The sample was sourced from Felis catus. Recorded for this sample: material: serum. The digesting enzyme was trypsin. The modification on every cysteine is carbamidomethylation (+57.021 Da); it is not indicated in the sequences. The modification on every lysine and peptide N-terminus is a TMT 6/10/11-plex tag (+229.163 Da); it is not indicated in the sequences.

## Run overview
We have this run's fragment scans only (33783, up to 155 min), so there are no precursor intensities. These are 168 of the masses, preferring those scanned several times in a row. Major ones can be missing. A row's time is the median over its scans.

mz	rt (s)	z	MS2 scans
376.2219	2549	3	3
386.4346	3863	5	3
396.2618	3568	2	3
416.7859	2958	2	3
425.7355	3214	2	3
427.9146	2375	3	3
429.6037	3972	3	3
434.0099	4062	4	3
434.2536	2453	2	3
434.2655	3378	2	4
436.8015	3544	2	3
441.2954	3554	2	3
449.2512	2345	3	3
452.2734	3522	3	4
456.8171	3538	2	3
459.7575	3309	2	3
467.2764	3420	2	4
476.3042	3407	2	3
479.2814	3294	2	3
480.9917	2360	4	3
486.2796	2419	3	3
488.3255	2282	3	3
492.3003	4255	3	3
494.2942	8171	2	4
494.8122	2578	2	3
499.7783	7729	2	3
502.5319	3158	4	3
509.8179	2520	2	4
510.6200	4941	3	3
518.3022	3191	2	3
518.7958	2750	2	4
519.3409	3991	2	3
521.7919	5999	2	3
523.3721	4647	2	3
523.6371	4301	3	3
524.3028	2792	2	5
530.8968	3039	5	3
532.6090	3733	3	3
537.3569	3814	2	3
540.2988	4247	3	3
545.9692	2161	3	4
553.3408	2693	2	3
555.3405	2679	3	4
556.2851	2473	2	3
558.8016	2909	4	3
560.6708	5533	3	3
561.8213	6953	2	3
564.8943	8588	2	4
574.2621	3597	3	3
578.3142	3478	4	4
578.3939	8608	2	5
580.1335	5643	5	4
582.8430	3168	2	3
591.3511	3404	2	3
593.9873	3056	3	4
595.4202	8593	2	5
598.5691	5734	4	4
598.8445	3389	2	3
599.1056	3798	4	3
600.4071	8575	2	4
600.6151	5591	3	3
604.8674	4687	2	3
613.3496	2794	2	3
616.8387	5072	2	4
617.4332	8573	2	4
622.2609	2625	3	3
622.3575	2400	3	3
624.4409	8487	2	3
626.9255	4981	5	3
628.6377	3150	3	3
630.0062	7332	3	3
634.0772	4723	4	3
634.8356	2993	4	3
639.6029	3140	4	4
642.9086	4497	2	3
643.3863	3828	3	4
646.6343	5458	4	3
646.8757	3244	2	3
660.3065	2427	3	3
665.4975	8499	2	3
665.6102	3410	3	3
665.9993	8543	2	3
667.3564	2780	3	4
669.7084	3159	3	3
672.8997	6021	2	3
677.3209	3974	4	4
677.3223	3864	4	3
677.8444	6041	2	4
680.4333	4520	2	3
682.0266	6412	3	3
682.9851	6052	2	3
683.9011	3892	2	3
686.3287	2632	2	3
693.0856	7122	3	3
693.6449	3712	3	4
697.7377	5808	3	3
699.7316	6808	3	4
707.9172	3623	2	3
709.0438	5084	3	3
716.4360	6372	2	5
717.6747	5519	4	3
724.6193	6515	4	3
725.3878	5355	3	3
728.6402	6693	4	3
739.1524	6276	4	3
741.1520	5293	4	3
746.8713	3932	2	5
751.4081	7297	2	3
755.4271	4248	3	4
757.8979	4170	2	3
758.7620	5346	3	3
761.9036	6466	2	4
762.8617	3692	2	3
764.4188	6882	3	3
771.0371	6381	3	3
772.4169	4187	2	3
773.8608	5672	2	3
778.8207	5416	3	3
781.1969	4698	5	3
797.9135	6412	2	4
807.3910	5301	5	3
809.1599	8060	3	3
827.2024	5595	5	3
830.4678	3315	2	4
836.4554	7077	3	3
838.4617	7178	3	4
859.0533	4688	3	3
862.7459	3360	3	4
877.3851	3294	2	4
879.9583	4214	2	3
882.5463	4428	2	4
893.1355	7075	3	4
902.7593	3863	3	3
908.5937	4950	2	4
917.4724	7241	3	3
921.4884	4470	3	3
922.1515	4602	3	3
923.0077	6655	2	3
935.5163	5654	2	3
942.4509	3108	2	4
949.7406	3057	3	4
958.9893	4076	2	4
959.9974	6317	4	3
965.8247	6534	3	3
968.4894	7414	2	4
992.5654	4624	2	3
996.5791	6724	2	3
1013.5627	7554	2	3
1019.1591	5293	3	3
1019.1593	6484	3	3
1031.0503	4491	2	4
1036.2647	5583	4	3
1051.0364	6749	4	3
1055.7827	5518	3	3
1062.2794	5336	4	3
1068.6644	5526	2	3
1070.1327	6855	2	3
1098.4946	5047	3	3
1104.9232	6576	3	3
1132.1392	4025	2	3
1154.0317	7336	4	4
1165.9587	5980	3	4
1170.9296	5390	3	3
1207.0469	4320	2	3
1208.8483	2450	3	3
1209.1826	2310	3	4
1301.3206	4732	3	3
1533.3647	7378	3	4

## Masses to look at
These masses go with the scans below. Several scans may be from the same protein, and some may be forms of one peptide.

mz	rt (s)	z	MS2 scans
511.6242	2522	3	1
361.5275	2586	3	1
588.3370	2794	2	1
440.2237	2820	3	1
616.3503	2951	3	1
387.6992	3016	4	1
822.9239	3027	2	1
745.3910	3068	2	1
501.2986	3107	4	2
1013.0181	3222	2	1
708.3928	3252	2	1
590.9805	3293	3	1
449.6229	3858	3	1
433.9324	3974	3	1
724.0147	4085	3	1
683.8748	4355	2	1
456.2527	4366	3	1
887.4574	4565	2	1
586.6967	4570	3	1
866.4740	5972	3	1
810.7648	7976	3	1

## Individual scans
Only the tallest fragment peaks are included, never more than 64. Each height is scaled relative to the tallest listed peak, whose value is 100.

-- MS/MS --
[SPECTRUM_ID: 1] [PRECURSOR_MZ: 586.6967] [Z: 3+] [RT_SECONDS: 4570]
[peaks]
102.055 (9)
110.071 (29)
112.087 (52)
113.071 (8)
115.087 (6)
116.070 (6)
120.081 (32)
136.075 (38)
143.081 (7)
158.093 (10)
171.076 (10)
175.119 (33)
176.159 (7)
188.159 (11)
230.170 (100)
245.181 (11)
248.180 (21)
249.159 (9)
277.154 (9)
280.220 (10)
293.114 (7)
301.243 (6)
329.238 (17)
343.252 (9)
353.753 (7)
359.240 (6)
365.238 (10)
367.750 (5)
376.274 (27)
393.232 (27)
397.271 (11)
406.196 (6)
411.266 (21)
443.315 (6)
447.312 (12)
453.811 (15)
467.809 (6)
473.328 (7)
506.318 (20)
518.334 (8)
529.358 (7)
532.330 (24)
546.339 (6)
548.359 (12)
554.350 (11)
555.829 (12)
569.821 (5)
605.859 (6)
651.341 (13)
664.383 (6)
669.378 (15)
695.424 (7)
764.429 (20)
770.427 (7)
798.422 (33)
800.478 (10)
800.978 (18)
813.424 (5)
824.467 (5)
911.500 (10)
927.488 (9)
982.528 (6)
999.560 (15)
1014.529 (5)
Likeliest peptide: KFSIEFTAK
How sure: very strong, 99%
Also possible: n/a
Protein: Cystatin kininogen-type domain-containing protein (KNG1, A0ABI7ZF99)
Annotation: 230.170 is intact tag, 120.081 is F immonium, 376.274 is y1, 532.330 is b5 2+, 411.266 is b3 2+, 548.359 is y3, 447.312 is y2, 102.055 is E immonium, 695.424 is y4, 467.809 is b4 2+, 605.859 is b6 2+, 359.240 is b2-NH3 2+, 367.750 is b2 2+, 824.467 is y5

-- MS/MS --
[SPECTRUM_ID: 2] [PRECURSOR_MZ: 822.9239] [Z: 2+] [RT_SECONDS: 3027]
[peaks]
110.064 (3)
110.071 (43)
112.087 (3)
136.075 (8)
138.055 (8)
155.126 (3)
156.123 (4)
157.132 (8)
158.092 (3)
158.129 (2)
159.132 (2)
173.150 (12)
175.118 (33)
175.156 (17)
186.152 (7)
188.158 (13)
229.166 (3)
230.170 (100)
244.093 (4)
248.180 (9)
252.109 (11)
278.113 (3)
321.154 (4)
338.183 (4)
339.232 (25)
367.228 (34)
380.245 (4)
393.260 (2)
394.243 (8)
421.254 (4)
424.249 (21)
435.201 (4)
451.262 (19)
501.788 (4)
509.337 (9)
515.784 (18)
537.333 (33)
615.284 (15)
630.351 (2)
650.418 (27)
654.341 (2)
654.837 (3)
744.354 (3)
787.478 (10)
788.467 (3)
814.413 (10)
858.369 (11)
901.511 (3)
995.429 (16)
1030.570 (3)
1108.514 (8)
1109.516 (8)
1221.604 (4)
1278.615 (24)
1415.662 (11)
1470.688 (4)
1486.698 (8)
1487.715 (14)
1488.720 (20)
Likeliest peptide: HGLLHNEYNYR
How sure: very strong, 99%
Also possible: n/a
Protein: Sushi domain-containing protein (A0ABI7ZLC8)
Annotation: 230.170 is intact tag, 110.071 is H immonium, 367.228 is b1, 175.118 is y1, 537.333 is b3, 650.418 is b4, 339.232 is a1, 1278.615 is y10, 424.249 is b2, 451.262 is b6 2+, 515.784 is b7 2+, 995.429 is y7, 615.284 is y4, 858.369 is y6, 252.109 is internal HN, 814.413 is precursor-NH3 2+, 787.478 is b5, 509.337 is a3, 1109.516 is y8 isotope, 136.075 is Y immonium, 1108.514 is y8, 394.243 is b5 2+, 244.093 is internal NE, 421.254 is internal GLLH, 338.183 is y2, 1221.604 is y9, 321.154 is y2-NH3, 435.201 is y3-NH3, 278.113 is internal YN, 1030.570 is b7, 158.092 is y1-NH3, 901.511 is b6, 112.087 is R-NH3 immonium, 654.837 is b9 2+ isotope, 654.341 is b9 2+

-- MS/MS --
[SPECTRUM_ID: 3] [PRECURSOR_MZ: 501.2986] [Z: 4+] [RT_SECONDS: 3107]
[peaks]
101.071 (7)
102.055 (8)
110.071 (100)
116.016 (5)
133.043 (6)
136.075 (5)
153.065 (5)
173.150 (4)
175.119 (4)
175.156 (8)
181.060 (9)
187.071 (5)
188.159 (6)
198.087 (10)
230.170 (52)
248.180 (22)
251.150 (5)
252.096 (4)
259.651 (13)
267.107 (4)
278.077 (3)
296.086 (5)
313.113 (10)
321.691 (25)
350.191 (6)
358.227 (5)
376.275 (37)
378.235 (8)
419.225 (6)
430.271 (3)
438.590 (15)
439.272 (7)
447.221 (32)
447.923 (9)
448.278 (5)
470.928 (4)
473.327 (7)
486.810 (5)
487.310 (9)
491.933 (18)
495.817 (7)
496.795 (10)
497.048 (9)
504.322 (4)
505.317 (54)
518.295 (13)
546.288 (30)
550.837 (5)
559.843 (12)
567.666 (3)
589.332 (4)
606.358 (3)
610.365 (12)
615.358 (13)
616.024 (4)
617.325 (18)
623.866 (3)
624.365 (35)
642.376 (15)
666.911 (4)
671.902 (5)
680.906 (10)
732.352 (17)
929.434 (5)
Likeliest peptide: QRQLEERGVAVEK via the M+2 peak
How sure: weak, 50%
Also possible: n/a
Protein: F-actin monooxygenase (MICAL3, A0ABI7YS38), if the peptide is right
Annotation: 505.317 is y2, 230.170 is intact tag, 376.275 is y1, 624.365 is b3-H2O, 321.691 is b3 2+, 642.376 is b3, 487.310 is y2-H2O, 378.235 is b4 2+, 102.055 is E immonium, 101.071 is Q immonium, 358.227 is b1

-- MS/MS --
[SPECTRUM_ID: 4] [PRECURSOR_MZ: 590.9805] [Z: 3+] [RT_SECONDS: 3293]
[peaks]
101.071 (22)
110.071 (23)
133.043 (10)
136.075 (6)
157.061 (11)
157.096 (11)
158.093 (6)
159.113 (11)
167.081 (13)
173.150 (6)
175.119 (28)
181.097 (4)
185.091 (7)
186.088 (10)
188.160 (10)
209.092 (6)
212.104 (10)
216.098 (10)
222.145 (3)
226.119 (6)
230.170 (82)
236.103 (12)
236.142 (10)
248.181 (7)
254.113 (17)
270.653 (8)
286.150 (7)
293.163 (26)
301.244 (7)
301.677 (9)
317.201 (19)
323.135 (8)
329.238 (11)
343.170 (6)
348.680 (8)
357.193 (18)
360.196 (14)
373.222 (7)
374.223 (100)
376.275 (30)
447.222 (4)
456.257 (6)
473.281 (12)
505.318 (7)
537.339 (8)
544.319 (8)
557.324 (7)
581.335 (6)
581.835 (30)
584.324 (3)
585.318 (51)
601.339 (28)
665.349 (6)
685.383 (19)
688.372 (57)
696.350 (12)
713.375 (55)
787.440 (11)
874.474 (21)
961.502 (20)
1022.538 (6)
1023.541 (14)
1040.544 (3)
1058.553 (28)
Likeliest peptide: SGPNQPSSVSGALGQR
How sure: very strong, 99%
Also possible: n/a
Protein: Ig lambda variable (A0A291NH88)
Annotation: 374.223 is b2, 230.170 is intact tag, 688.372 is y7, 713.375 is b5, 585.318 is b4, 1058.553 is y11, 175.119 is y1, 601.339 is y6, 101.071 is Q immonium, 874.474 is y9, 961.502 is y10, 317.201 is b1, 685.383 is a5, 360.196 is y3, 167.081 is internal PS-H2O, 473.281 is y4, 696.350 is b5-NH3, 787.440 is y8, 157.096 is internal PS-CO, 186.088 is internal GQ, 212.104 is internal PN, 216.098 is internal SGA, 544.319 is y5, 185.091 is internal PS, 557.324 is a4, 286.150 is y2-NH3, 456.257 is y4-NH3, 158.093 is y1-NH3, 343.170 is y3-NH3, 226.119 is internal QP, 1040.544 is y11-H2O

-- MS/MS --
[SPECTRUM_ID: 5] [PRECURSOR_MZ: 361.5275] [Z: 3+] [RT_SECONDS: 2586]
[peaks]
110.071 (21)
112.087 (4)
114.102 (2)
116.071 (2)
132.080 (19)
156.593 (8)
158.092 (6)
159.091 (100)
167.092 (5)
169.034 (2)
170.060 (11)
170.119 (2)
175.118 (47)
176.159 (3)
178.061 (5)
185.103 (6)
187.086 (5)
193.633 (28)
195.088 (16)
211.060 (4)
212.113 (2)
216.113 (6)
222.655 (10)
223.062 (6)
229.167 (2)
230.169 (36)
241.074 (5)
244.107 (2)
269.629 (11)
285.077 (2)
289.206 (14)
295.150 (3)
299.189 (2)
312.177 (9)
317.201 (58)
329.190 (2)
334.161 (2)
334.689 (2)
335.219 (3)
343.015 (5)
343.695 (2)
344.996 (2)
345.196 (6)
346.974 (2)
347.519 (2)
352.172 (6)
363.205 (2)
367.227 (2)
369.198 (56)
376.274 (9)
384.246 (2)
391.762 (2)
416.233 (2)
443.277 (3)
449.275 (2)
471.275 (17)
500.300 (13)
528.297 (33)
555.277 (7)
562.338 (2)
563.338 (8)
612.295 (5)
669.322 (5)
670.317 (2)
Likeliest peptide: SPGGWGHR
How sure: very strong, 99%
Also possible: n/a
Protein: Extracellular matrix protein 1 (ECM1, A0ABI7ZTE5)
Annotation: 159.091 is W immonium, 317.201 is b1, 369.198 is y3, 175.118 is y1, 230.169 is intact tag, 528.297 is b4, 110.071 is H immonium, 471.275 is b3, 195.088 is internal GH, 289.206 is a1, 500.300 is a4, 269.629 is y4-NH3 2+, 312.177 is y2, 156.593 is y2 2+, 555.277 is y4, 185.103 is y3 2+, 158.092 is y1-NH3, 352.172 is y3-NH3, 216.113 is internal GW-CO, 669.322 is y6, 167.092 is internal GH-CO, 612.295 is y5, 112.087 is R-NH3 immonium, 443.277 is a3, 295.150 is y2-NH3, 244.107 is internal GW

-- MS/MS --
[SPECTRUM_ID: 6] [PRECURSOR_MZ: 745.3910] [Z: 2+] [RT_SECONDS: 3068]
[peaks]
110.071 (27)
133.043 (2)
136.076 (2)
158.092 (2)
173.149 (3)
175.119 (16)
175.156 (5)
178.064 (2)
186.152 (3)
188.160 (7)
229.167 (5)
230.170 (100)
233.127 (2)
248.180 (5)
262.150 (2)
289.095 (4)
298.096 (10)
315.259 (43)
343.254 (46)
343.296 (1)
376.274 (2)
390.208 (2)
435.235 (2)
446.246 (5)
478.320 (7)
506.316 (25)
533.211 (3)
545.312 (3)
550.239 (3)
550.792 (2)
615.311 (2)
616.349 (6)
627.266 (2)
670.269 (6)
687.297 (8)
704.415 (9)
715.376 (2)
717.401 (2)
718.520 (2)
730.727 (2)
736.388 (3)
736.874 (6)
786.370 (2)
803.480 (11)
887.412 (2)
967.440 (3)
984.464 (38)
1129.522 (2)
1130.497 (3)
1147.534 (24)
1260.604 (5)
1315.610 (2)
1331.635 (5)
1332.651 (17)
Likeliest peptide: IYPTVHCQSR
How sure: very strong, 99%
Also possible: n/a
Protein: Cystatin kininogen-type domain-containing protein (KNG1, A0ABI7ZF99)
Annotation: 230.170 is intact tag, 343.254 is b1, 315.259 is a1, 984.464 is y8, 110.071 is H immonium, 506.316 is b2, 1147.534 is y9, 175.119 is y1, 803.480 is b5, 298.096 is internal HC, 704.415 is b4, 687.297 is y5, 478.320 is a2, 670.269 is y5-NH3, 736.874 is precursor-NH3 2+, 289.095 is internal CQ, 1130.497 is y9-NH3, 533.211 is y4-NH3, 550.239 is y4, 736.388 is precursor-H2O 2+, 967.440 is y8-NH3, 786.370 is y6, 390.208 is y3, 136.076 is Y immonium, 435.235 is internal PTVH, 550.792 is b7 2+, 887.412 is y7, 1129.522 is y9-H2O, 158.092 is y1-NH3, 262.150 is y2, 133.043 is C(cam) immonium

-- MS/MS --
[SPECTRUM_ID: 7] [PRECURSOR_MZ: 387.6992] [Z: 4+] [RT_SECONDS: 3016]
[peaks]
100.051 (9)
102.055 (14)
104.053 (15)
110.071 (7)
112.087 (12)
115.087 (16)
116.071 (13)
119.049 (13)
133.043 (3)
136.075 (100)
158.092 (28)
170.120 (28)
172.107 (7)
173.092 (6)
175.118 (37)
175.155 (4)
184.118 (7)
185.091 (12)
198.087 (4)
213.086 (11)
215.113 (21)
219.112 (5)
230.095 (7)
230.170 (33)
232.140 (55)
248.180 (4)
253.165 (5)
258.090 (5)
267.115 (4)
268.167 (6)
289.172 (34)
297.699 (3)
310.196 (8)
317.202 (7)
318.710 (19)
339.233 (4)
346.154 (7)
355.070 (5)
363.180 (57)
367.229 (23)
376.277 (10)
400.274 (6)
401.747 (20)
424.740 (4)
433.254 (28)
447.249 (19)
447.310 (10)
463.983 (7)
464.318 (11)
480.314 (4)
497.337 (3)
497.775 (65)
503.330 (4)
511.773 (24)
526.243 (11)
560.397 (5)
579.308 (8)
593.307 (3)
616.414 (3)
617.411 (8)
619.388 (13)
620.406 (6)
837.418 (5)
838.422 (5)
Likeliest peptide: HLRPCEYMGR
How sure: very strong, 99%
Also possible: n/a
Protein: Cystatin kininogen-type domain-containing protein (KNG1, A0ABI7ZF99)
Annotation: 136.075 is Y immonium, 363.180 is y3, 232.140 is y2, 175.118 is y1, 230.170 is intact tag, 158.092 is y1-NH3, 511.773 is b6 2+, 367.229 is b1, 215.113 is y2-NH3, 447.249 is b5 2+, 318.710 is b3 2+, 104.053 is M immonium, 102.055 is E immonium, 619.388 is b3-NH3, 112.087 is R-NH3 immonium, 526.243 is y4, 310.196 is b3-NH3 2+, 184.118 is b1 2+, 230.095 is internal PC-CO, 346.154 is y3-NH3, 110.071 is H immonium, 258.090 is internal PC, 339.233 is a1, 480.314 is b2, 133.043 is C(cam) immonium, 593.307 is b7 2+

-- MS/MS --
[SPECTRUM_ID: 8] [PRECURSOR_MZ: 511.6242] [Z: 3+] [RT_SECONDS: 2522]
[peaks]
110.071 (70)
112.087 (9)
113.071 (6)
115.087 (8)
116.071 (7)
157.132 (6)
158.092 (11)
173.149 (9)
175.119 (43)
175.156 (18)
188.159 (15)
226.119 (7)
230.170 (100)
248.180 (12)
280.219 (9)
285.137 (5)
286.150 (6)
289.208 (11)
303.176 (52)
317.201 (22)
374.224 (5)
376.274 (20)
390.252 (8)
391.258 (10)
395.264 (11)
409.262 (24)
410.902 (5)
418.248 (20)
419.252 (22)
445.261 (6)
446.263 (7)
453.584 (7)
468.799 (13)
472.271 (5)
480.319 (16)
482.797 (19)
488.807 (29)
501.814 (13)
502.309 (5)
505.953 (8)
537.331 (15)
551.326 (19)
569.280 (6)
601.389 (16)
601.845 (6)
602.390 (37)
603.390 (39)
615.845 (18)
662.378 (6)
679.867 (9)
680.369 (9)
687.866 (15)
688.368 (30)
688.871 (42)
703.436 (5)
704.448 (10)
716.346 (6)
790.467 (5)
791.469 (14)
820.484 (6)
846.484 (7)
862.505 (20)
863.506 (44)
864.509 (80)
Likeliest peptide: KTEFHEQR
How sure: very strong, 99%
Also possible: n/a
Protein: Hyaluronan binding protein 2 (HABP2, A0ABI7W268)
Annotation: 230.170 is intact tag, 110.071 is H immonium, 303.176 is y2, 175.119 is y1, 409.262 is b3 2+, 551.326 is b5 2+, 482.797 is b4 2+, 615.845 is b6 2+, 158.092 is y1-NH3, 112.087 is R-NH3 immonium, 286.150 is y2-NH3, 716.346 is y5, 569.280 is y4

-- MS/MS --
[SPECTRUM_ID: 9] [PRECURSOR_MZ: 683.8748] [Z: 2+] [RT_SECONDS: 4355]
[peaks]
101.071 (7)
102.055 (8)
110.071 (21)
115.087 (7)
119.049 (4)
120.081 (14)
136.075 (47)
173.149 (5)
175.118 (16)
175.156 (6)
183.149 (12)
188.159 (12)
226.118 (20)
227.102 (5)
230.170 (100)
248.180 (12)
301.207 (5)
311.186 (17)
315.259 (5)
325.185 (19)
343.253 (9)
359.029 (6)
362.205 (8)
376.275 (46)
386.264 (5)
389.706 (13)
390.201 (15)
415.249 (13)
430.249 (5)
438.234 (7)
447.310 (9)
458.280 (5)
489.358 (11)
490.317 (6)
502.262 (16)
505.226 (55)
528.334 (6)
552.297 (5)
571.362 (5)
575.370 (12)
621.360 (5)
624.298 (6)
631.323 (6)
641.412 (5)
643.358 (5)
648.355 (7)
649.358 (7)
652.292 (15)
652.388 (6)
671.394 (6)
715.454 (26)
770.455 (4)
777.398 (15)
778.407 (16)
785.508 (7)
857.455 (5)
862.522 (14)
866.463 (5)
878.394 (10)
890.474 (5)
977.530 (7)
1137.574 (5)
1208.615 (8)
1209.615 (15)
Likeliest peptide: CDFPEIK
How sure: strong, 95%
Also possible: n/a
Protein: Sushi domain-containing protein (A0ABI7ZLC8)
Annotation: 230.170 is intact tag, 505.226 is b2, 376.275 is y1, 715.454 is y4, 390.201 is b1, 652.292 is b3, 120.081 is F immonium, 862.522 is y5, 489.358 is y2, 878.394 is b5, 362.205 is a1, 102.055 is E immonium, 624.298 is a3

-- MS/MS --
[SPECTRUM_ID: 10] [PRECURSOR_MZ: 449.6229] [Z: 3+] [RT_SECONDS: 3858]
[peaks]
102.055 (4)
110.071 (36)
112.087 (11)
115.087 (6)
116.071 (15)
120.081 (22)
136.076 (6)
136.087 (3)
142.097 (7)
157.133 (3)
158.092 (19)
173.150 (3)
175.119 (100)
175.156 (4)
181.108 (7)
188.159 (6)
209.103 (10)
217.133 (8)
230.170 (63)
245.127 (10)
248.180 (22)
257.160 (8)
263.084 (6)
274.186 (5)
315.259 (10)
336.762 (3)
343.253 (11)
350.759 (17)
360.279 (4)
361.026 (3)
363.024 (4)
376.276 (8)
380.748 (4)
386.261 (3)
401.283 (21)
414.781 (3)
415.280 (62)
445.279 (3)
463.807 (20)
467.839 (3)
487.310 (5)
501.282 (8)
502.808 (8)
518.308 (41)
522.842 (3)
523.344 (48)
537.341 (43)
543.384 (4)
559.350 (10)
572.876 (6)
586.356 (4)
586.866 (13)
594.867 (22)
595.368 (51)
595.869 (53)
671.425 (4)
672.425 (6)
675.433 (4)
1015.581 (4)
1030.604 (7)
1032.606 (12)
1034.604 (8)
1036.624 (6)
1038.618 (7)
Likeliest peptide: LKEPFVR
How sure: very strong, 99%
Also possible: n/a
Protein: Angiotensinogen (AGT, A0ABI7XUA2)
Annotation: 175.119 is y1, 230.170 is intact tag, 415.280 is b3 2+, 537.341 is b5 2+, 518.308 is y4, 120.081 is F immonium, 463.807 is b4 2+, 158.092 is y1-NH3, 350.759 is b2 2+, 343.253 is b1, 112.087 is R-NH3 immonium, 245.127 is internal PF, 315.259 is a1, 257.160 is y2-NH3, 502.808 is y6 2+, 217.133 is internal PF-CO, 501.282 is y4-NH3, 274.186 is y2, 487.310 is internal KE, 102.055 is E immonium

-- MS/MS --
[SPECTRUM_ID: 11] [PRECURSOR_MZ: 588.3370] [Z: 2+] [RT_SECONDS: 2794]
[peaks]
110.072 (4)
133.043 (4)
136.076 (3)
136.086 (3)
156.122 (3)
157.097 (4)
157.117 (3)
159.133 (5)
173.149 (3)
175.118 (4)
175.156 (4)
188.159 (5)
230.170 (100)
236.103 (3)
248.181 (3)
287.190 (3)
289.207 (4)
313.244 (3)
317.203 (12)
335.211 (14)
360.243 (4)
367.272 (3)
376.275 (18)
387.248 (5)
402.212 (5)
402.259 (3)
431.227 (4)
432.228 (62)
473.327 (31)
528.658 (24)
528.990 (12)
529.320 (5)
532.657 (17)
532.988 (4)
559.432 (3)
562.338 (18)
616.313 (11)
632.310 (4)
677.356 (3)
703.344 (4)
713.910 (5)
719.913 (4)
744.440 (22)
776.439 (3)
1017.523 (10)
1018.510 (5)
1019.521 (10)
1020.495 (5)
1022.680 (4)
Likeliest peptide: SN(deam)AEAPK
How sure: very strong, 99%
Also possible: n/a
Protein: Angiotensinogen (AGT, A0ABI7XUA2)
Annotation: 230.170 is intact tag, 432.228 is b2, 473.327 is y2, 744.440 is y5, 376.275 is y1, 317.203 is b1, 632.310 is b4, 289.207 is a1, 703.344 is b5

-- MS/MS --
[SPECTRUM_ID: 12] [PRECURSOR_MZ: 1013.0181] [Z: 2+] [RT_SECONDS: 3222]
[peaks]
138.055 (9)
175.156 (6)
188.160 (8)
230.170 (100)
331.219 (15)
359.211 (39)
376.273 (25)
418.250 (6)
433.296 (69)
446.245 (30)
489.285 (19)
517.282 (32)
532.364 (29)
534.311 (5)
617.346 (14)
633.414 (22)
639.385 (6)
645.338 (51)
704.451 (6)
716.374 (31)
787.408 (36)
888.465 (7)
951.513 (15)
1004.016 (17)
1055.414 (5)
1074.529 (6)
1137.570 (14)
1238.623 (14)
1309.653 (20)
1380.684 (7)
Likeliest peptide: ESAQAATGECSATVGK
How sure: very strong, 99%
Also possible: n/a
Protein: Cystatin kininogen-type domain-containing protein (KNG1, A0ABI7ZF99)
Annotation: 230.170 is intact tag, 433.296 is y2, 645.338 is b4, 359.211 is b1, 787.408 is b6, 517.282 is b3, 716.374 is b5, 446.245 is b2, 532.364 is y3, 376.273 is y1, 633.414 is y4, 1309.653 is y11, 489.285 is a3, 1004.016 is precursor-H2O 2+, 951.513 is y7, 331.219 is a1, 1137.570 is y9, 1238.623 is y10, 617.346 is a4, 888.465 is b7, 1380.684 is y12, 418.250 is a2, 1074.529 is b9, 704.451 is y5

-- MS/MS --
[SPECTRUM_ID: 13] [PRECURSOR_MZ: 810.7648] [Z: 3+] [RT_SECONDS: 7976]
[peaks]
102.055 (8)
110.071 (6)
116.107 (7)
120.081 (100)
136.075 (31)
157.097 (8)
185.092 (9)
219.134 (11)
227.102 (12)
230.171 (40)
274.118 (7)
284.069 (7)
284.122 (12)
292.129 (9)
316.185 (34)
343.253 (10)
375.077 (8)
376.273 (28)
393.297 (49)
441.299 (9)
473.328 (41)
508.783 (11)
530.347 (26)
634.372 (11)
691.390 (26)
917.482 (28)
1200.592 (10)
Likeliest peptide: IYQGPEVDSVFSGFLVFPSI
How sure: strong, 90%
Also possible: n/a
Protein: Complement C1q subcomponent subunit A (C1QA, A0ABI8A7P4)
Annotation: 120.081 is F immonium, 230.171 is intact tag, 316.185 is y3, 136.075 is Y immonium, 917.482 is b6, 691.390 is b4, 284.122 is internal GPE, 227.102 is internal PE, 634.372 is b3, 219.134 is y2, 343.253 is b1, 1200.592 is b9-H2O, 185.092 is internal PS, 292.129 is internal YQ, 102.055 is E immonium, 157.097 is internal PS-CO

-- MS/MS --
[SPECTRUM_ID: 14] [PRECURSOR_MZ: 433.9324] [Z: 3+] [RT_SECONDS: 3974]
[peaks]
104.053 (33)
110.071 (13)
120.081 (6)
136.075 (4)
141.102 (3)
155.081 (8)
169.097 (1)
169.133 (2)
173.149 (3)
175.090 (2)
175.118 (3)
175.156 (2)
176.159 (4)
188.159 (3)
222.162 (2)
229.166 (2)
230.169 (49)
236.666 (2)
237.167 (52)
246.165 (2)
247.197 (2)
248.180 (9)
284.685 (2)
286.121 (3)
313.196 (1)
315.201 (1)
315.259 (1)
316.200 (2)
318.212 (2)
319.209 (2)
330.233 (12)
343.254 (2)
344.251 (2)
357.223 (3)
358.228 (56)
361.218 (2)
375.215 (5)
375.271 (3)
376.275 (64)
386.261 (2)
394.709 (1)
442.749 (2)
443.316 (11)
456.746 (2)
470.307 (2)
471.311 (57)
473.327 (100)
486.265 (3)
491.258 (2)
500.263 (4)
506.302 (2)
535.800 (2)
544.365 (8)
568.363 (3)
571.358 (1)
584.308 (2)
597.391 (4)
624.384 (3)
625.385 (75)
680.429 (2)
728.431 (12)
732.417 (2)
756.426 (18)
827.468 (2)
Likeliest peptide: QIPGMAPK
How sure: very strong, 99%
Also possible: n/a
Protein: Ig lambda variable (A0A291NH88)
Annotation: 473.327 is y2, 625.385 is b4, 376.275 is y1, 471.311 is b2, 358.228 is b1, 237.167 is y2 2+, 230.169 is intact tag, 104.053 is M immonium, 756.426 is b5, 728.431 is a5, 330.233 is a1, 443.316 is a2, 544.365 is y3, 155.081 is internal PG, 597.391 is a4, 286.121 is internal PGM, 141.102 is internal AP-CO, 568.363 is b3, 827.468 is b6, 169.097 is internal AP

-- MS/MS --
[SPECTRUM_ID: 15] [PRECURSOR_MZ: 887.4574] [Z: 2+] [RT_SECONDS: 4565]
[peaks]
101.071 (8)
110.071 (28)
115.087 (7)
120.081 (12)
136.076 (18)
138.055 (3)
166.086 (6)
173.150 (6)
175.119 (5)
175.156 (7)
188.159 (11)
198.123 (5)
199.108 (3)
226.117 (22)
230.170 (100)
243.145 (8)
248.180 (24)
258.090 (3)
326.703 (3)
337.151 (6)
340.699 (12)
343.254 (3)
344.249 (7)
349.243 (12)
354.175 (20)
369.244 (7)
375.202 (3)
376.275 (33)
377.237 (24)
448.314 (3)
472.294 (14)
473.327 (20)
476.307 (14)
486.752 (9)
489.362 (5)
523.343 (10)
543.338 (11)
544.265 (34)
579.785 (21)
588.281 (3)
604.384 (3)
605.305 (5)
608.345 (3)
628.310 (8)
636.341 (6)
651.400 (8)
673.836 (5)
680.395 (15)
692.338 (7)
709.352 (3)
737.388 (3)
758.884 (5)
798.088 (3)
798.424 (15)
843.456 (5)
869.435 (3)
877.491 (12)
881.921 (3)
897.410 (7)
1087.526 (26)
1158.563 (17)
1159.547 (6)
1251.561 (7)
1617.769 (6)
Likeliest peptide: FVCTCPEQFK
How sure: very strong, 99%
Also possible: n/a
Protein: Hyaluronan binding protein 2 (HABP2, A0ABI7W268)
Annotation: 230.170 is intact tag, 376.275 is y1, 377.237 is b1, 476.307 is b2, 120.081 is F immonium, 349.243 is a1, 877.491 is y5, 523.343 is y2, 101.071 is Q immonium, 651.400 is y3, 897.410 is b5, 1251.561 is b8, 636.341 is b3, 448.314 is a2, 737.388 is b4, 608.345 is a3

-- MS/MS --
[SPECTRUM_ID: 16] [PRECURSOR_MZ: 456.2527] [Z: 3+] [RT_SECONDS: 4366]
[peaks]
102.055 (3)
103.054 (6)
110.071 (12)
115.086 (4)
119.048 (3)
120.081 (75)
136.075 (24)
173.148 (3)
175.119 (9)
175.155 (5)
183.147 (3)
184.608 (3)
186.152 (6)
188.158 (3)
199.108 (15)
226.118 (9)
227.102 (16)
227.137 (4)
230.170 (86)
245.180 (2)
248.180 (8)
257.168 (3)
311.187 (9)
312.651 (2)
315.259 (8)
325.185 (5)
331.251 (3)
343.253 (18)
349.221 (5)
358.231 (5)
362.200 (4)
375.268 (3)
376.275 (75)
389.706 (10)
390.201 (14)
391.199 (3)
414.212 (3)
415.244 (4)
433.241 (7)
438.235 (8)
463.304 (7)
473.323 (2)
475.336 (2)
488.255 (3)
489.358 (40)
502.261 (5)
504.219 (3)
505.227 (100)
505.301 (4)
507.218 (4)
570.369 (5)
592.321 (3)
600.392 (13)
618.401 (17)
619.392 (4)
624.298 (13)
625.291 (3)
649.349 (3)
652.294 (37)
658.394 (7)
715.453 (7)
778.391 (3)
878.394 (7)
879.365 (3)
The same neutral mass as scan 9, in a different charge state and at about the same time. Shared peaks include scan 9's b1, b2, b3, b5, y1, y2 and y4.
Likeliest peptide: CDFPEIK
How sure: very strong, 99%
Also possible: n/a
Protein: Sushi domain-containing protein (A0ABI7ZLC8)
Annotation: 505.227 is b2, 230.170 is intact tag, 376.275 is y1, 120.081 is F immonium, 489.358 is y2, 652.294 is b3, 618.401 is y3, 227.102 is internal PE, 199.108 is internal PE-CO, 390.201 is b1, 624.298 is a3, 600.392 is y3-H2O, 878.394 is b5, 715.453 is y4, 358.231 is y4 2+, 102.055 is E immonium, 245.180 is y2 2+

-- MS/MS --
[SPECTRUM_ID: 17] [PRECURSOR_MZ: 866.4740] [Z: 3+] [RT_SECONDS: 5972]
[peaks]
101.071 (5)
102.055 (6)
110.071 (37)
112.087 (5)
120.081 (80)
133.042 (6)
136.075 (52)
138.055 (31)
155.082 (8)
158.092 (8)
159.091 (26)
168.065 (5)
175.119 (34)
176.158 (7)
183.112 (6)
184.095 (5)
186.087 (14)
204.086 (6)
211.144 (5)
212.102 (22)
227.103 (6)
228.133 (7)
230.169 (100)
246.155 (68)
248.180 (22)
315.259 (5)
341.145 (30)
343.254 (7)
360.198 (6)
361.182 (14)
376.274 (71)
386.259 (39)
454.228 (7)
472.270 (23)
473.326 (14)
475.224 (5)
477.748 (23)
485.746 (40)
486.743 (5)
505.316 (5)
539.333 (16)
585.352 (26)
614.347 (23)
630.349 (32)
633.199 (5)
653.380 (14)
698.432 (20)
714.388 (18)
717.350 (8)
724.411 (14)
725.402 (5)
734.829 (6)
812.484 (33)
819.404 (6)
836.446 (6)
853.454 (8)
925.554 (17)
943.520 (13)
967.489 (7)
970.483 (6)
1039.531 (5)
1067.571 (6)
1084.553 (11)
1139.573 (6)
Likeliest peptide: NQILNLTTDNANILLQIDN(deam)AR
How sure: very weak, 35%
Also possible: n/a
Protein: Keratin, type I cytoskeletal 10 (KRT10, P13645, Homo sapiens) (or a close relative), a common contaminant, if the peptide is right
Annotation: 230.169 is intact tag, 246.155 is y2, 175.119 is y1, 812.484 is b5, 585.352 is b3, 472.270 is b2, 698.432 is b4, 925.554 is b6, 361.182 is y3, 943.520 is y8, 158.092 is y1-NH3, 717.350 is y6, 101.071 is Q immonium, 112.087 is R-NH3 immonium

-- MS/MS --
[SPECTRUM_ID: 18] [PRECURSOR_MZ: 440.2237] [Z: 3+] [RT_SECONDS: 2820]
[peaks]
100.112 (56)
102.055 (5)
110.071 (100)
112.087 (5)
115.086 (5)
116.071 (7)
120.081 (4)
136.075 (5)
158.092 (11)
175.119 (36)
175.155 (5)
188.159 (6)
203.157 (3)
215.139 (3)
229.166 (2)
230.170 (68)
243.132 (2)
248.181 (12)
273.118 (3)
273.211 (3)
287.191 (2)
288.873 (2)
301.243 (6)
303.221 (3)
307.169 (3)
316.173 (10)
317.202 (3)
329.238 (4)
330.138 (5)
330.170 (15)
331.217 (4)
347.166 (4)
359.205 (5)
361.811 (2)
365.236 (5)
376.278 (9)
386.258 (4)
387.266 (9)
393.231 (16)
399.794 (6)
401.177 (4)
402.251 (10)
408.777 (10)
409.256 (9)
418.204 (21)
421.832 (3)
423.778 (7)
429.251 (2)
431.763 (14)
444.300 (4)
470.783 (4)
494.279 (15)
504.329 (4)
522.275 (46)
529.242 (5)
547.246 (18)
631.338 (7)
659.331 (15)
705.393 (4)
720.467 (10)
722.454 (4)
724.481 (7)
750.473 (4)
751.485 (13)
Likeliest peptide: YEHLEAGDR
How sure: very strong, 99%
Also possible: n/a
Protein: HGF activator (HGFAC, A0ABI7Z6V4)
Annotation: 110.071 is H immonium, 230.170 is intact tag, 522.275 is b2, 175.119 is y1, 418.204 is y4, 547.246 is y5, 393.231 is b1, 330.170 is b3 2+, 659.331 is b3, 494.279 is a2, 158.092 is y1-NH3, 631.338 is a3, 365.236 is a1, 112.087 is R-NH3 immonium, 330.138 is y3-NH3, 136.075 is Y immonium, 102.055 is E immonium, 347.166 is y3, 401.177 is y4-NH3, 215.139 is internal LE-CO, 273.118 is y2-NH3, 243.132 is internal LE

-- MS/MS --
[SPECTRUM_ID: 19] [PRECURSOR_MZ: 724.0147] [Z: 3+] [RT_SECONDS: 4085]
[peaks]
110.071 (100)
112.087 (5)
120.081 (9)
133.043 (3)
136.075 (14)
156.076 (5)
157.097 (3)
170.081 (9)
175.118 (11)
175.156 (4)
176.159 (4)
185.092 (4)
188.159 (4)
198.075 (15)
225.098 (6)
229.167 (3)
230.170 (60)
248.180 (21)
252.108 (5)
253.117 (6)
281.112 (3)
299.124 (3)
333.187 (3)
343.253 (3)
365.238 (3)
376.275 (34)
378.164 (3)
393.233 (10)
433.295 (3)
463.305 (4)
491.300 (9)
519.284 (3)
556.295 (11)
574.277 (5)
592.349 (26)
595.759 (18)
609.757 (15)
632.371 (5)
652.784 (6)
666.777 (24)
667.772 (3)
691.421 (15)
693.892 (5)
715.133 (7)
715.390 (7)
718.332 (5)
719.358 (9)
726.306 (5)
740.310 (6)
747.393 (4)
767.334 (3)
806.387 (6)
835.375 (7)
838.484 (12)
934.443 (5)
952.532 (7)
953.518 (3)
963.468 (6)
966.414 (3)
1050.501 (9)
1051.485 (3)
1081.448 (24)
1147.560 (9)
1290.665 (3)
Likeliest peptide: YYYSCDHNFVTDK
How sure: very strong, 99%
Also possible: n/a
Protein: Sushi domain-containing protein (A0ABI7ZLC8)
Annotation: 110.071 is H immonium, 230.170 is intact tag, 376.275 is y1, 592.349 is y3, 666.777 is b8 2+, 1081.448 is b6, 609.757 is b7 2+, 691.421 is y4, 136.075 is Y immonium, 838.484 is y5, 556.295 is b2, 393.233 is b1, 491.300 is y2, 719.358 is b3, 120.081 is F immonium, 952.532 is y6, 806.387 is b4, 740.310 is b9 2+, 252.108 is internal HN, 718.332 is precursor-NH3 3+, 133.043 is C(cam) immonium, 365.238 is a1, 966.414 is b5

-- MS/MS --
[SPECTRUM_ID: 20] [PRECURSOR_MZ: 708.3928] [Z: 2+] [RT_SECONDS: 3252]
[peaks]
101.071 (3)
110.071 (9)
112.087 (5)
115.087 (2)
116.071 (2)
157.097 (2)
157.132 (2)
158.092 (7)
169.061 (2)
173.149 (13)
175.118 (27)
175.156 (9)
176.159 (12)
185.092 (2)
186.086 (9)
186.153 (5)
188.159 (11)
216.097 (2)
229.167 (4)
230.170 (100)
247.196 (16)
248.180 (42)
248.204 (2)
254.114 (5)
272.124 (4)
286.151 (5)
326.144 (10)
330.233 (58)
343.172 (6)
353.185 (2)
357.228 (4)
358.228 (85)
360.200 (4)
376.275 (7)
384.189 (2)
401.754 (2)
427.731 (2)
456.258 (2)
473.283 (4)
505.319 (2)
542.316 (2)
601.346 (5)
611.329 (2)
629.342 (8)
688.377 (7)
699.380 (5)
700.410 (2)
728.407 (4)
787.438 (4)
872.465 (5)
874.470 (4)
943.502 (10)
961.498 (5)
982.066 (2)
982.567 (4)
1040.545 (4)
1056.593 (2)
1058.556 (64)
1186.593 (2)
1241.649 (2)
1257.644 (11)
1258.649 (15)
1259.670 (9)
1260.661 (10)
Relative to scan 4, this peptide measures about 355.15 Da lighter. The peaks in common include scan 4's y3, y4, y6, y7, y8, y9, y10 and y11. Shifted by that mass: scan 4's b5 to 358.228 (b1 here).
Likeliest peptide: QPSSVSGALGQR
How sure: very strong, 99%
Also possible: n/a
Protein: Ig lambda variable (A0A291NH88)
Annotation: 230.170 is intact tag, 358.228 is b1, 1058.556 is y11, 330.233 is a1, 175.118 is y1, 943.502 is b8, 186.086 is internal GQ, 629.342 is b4, 158.092 is y1-NH3, 688.377 is y7, 343.172 is y3-NH3, 112.087 is R-NH3 immonium, 961.498 is y10, 699.380 is precursor-H2O 2+, 286.151 is y2-NH3, 872.465 is b7, 601.346 is y6, 254.114 is internal PSS-H2O, 728.407 is b5, 272.124 is internal PSS, 360.200 is y3, 1040.545 is y11-H2O, 473.283 is y4, 874.470 is y9, 787.438 is y8, 101.071 is Q immonium, 216.097 is internal SGA, 157.097 is internal PS-CO, 542.316 is b3, 1241.649 is b11, 1056.593 is b9, 611.329 is b4-H2O, 456.258 is y4-NH3, 185.092 is internal PS

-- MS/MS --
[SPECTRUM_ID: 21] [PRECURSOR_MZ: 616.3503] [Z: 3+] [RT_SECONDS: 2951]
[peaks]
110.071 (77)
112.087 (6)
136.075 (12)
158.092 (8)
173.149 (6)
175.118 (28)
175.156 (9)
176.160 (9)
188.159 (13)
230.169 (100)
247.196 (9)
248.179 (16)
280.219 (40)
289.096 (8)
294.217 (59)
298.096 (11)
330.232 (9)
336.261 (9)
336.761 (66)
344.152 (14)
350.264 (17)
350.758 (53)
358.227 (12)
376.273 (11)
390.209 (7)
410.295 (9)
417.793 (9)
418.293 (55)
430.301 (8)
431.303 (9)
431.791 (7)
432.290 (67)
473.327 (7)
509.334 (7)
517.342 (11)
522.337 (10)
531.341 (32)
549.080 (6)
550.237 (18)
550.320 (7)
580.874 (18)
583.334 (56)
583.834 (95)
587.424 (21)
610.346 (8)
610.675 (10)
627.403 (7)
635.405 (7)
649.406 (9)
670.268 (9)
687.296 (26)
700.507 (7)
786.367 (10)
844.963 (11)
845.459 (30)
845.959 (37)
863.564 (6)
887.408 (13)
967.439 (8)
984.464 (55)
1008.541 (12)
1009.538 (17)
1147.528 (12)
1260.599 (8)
Compared with scan 6, the neutral mass is about 357.26 Da heavier. The peaks in common include that scan's y1, y3, y4, y5, y6, y7, y8 and y9. Moved by the same mass: scan 6's b1 to 700.507 (b2 here), b2 to 863.564 (b3 here).
Likeliest peptide: KIYPTVHCQSR
How sure: very strong, 99%
Also possible: n/a
Protein: Cystatin kininogen-type domain-containing protein (KNG1, A0ABI7ZF99)
Annotation: 230.169 is intact tag, 110.071 is H immonium, 432.290 is b3 2+, 294.217 is b1 2+, 984.464 is y8, 350.758 is b2 2+, 531.341 is b5 2+, 175.118 is y1, 687.296 is y5, 587.424 is b1, 550.237 is y4, 580.874 is b6 2+, 344.152 is y5 2+, 887.408 is y7, 136.075 is Y immonium, 1147.528 is y9, 298.096 is internal HC, 786.367 is y6, 610.675 is precursor-NH3 3+, 522.337 is b5-H2O 2+, 649.406 is b7 2+, 670.268 is y5-NH3, 967.439 is y8-NH3, 610.346 is precursor-H2O 3+, 289.096 is internal CQ, 1260.599 is y10, 158.092 is y1-NH3, 700.507 is b2, 390.209 is y3, 863.564 is b3, 112.087 is R-NH3 immonium

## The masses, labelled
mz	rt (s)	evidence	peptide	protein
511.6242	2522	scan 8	KTEFHEQR	HABP2
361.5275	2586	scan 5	SPGGWGHR	ECM1
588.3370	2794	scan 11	SN(deam)AEAPK	AGT
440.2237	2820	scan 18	YEHLEAGDR	HGFAC
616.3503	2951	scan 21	KIYPTVHCQSR	KNG1
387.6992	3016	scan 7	HLRPCEYMGR	KNG1
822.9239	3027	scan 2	HGLLHNEYNYR	Sushi domain-containing protein (A0ABI7ZLC8)
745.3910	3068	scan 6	IYPTVHCQSR	KNG1
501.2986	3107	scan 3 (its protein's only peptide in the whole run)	QRQLEERGVAVEK via the M+2 peak (uncertain)	MICAL3, if the peptide is right (rests on one peptide)
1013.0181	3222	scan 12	ESAQAATGECSATVGK	KNG1
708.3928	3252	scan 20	QPSSVSGALGQR	Ig lambda variable (A0A291NH88)
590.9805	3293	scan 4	SGPNQPSSVSGALGQR	Ig lambda variable (A0A291NH88)
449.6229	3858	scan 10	LKEPFVR	AGT
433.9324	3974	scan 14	QIPGMAPK	Ig lambda variable (A0A291NH88)
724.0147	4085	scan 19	YYYSCDHNFVTDK	Sushi domain-containing protein (A0ABI7ZLC8)
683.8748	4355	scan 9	CDFPEIK	Sushi domain-containing protein (A0ABI7ZLC8)
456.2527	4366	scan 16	CDFPEIK	Sushi domain-containing protein (A0ABI7ZLC8)
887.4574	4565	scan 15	FVCTCPEQFK	HABP2
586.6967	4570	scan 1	KFSIEFTAK	KNG1
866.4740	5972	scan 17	NQILNLTTDNANILLQIDN(deam)AR (only a guess)	KRT10 of Homo sapiens (or a close relative), a contaminant, if the peptide is right
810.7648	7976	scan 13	IYQGPEVDSVFSGFLVFPSI	C1QA

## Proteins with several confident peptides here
- Scans 1, 6, 7, 12 and 21: 5 peptides of Cystatin kininogen-type domain-containing protein (KNG1, A0ABI7ZF99). These scans cover residues 98-113, 316-324, 363-373 and 403-412 of its 427 residues.
- Scans 2, 9, 16 and 19: 3 peptides of Sushi domain-containing protein (A0ABI7ZLC8). These scans cover residues 15-32 and 43-55 of its 223 residues.
- Scans 4, 14 and 20: 3 peptides of Ig lambda variable (A0A291NH88). These scans cover residues 21-36 and 53-60 of its 186 residues.
- Scans 8 and 15: 2 peptides of Hyaluronan binding protein 2 (HABP2, A0ABI7W268). These scans cover residues 172-181 and 378-385 of its 556 residues.
- Scans 10 and 11: 2 peptides of Angiotensinogen (AGT, A0ABI7XUA2). These scans cover residues 48-54 and 210-216 of its 478 residues.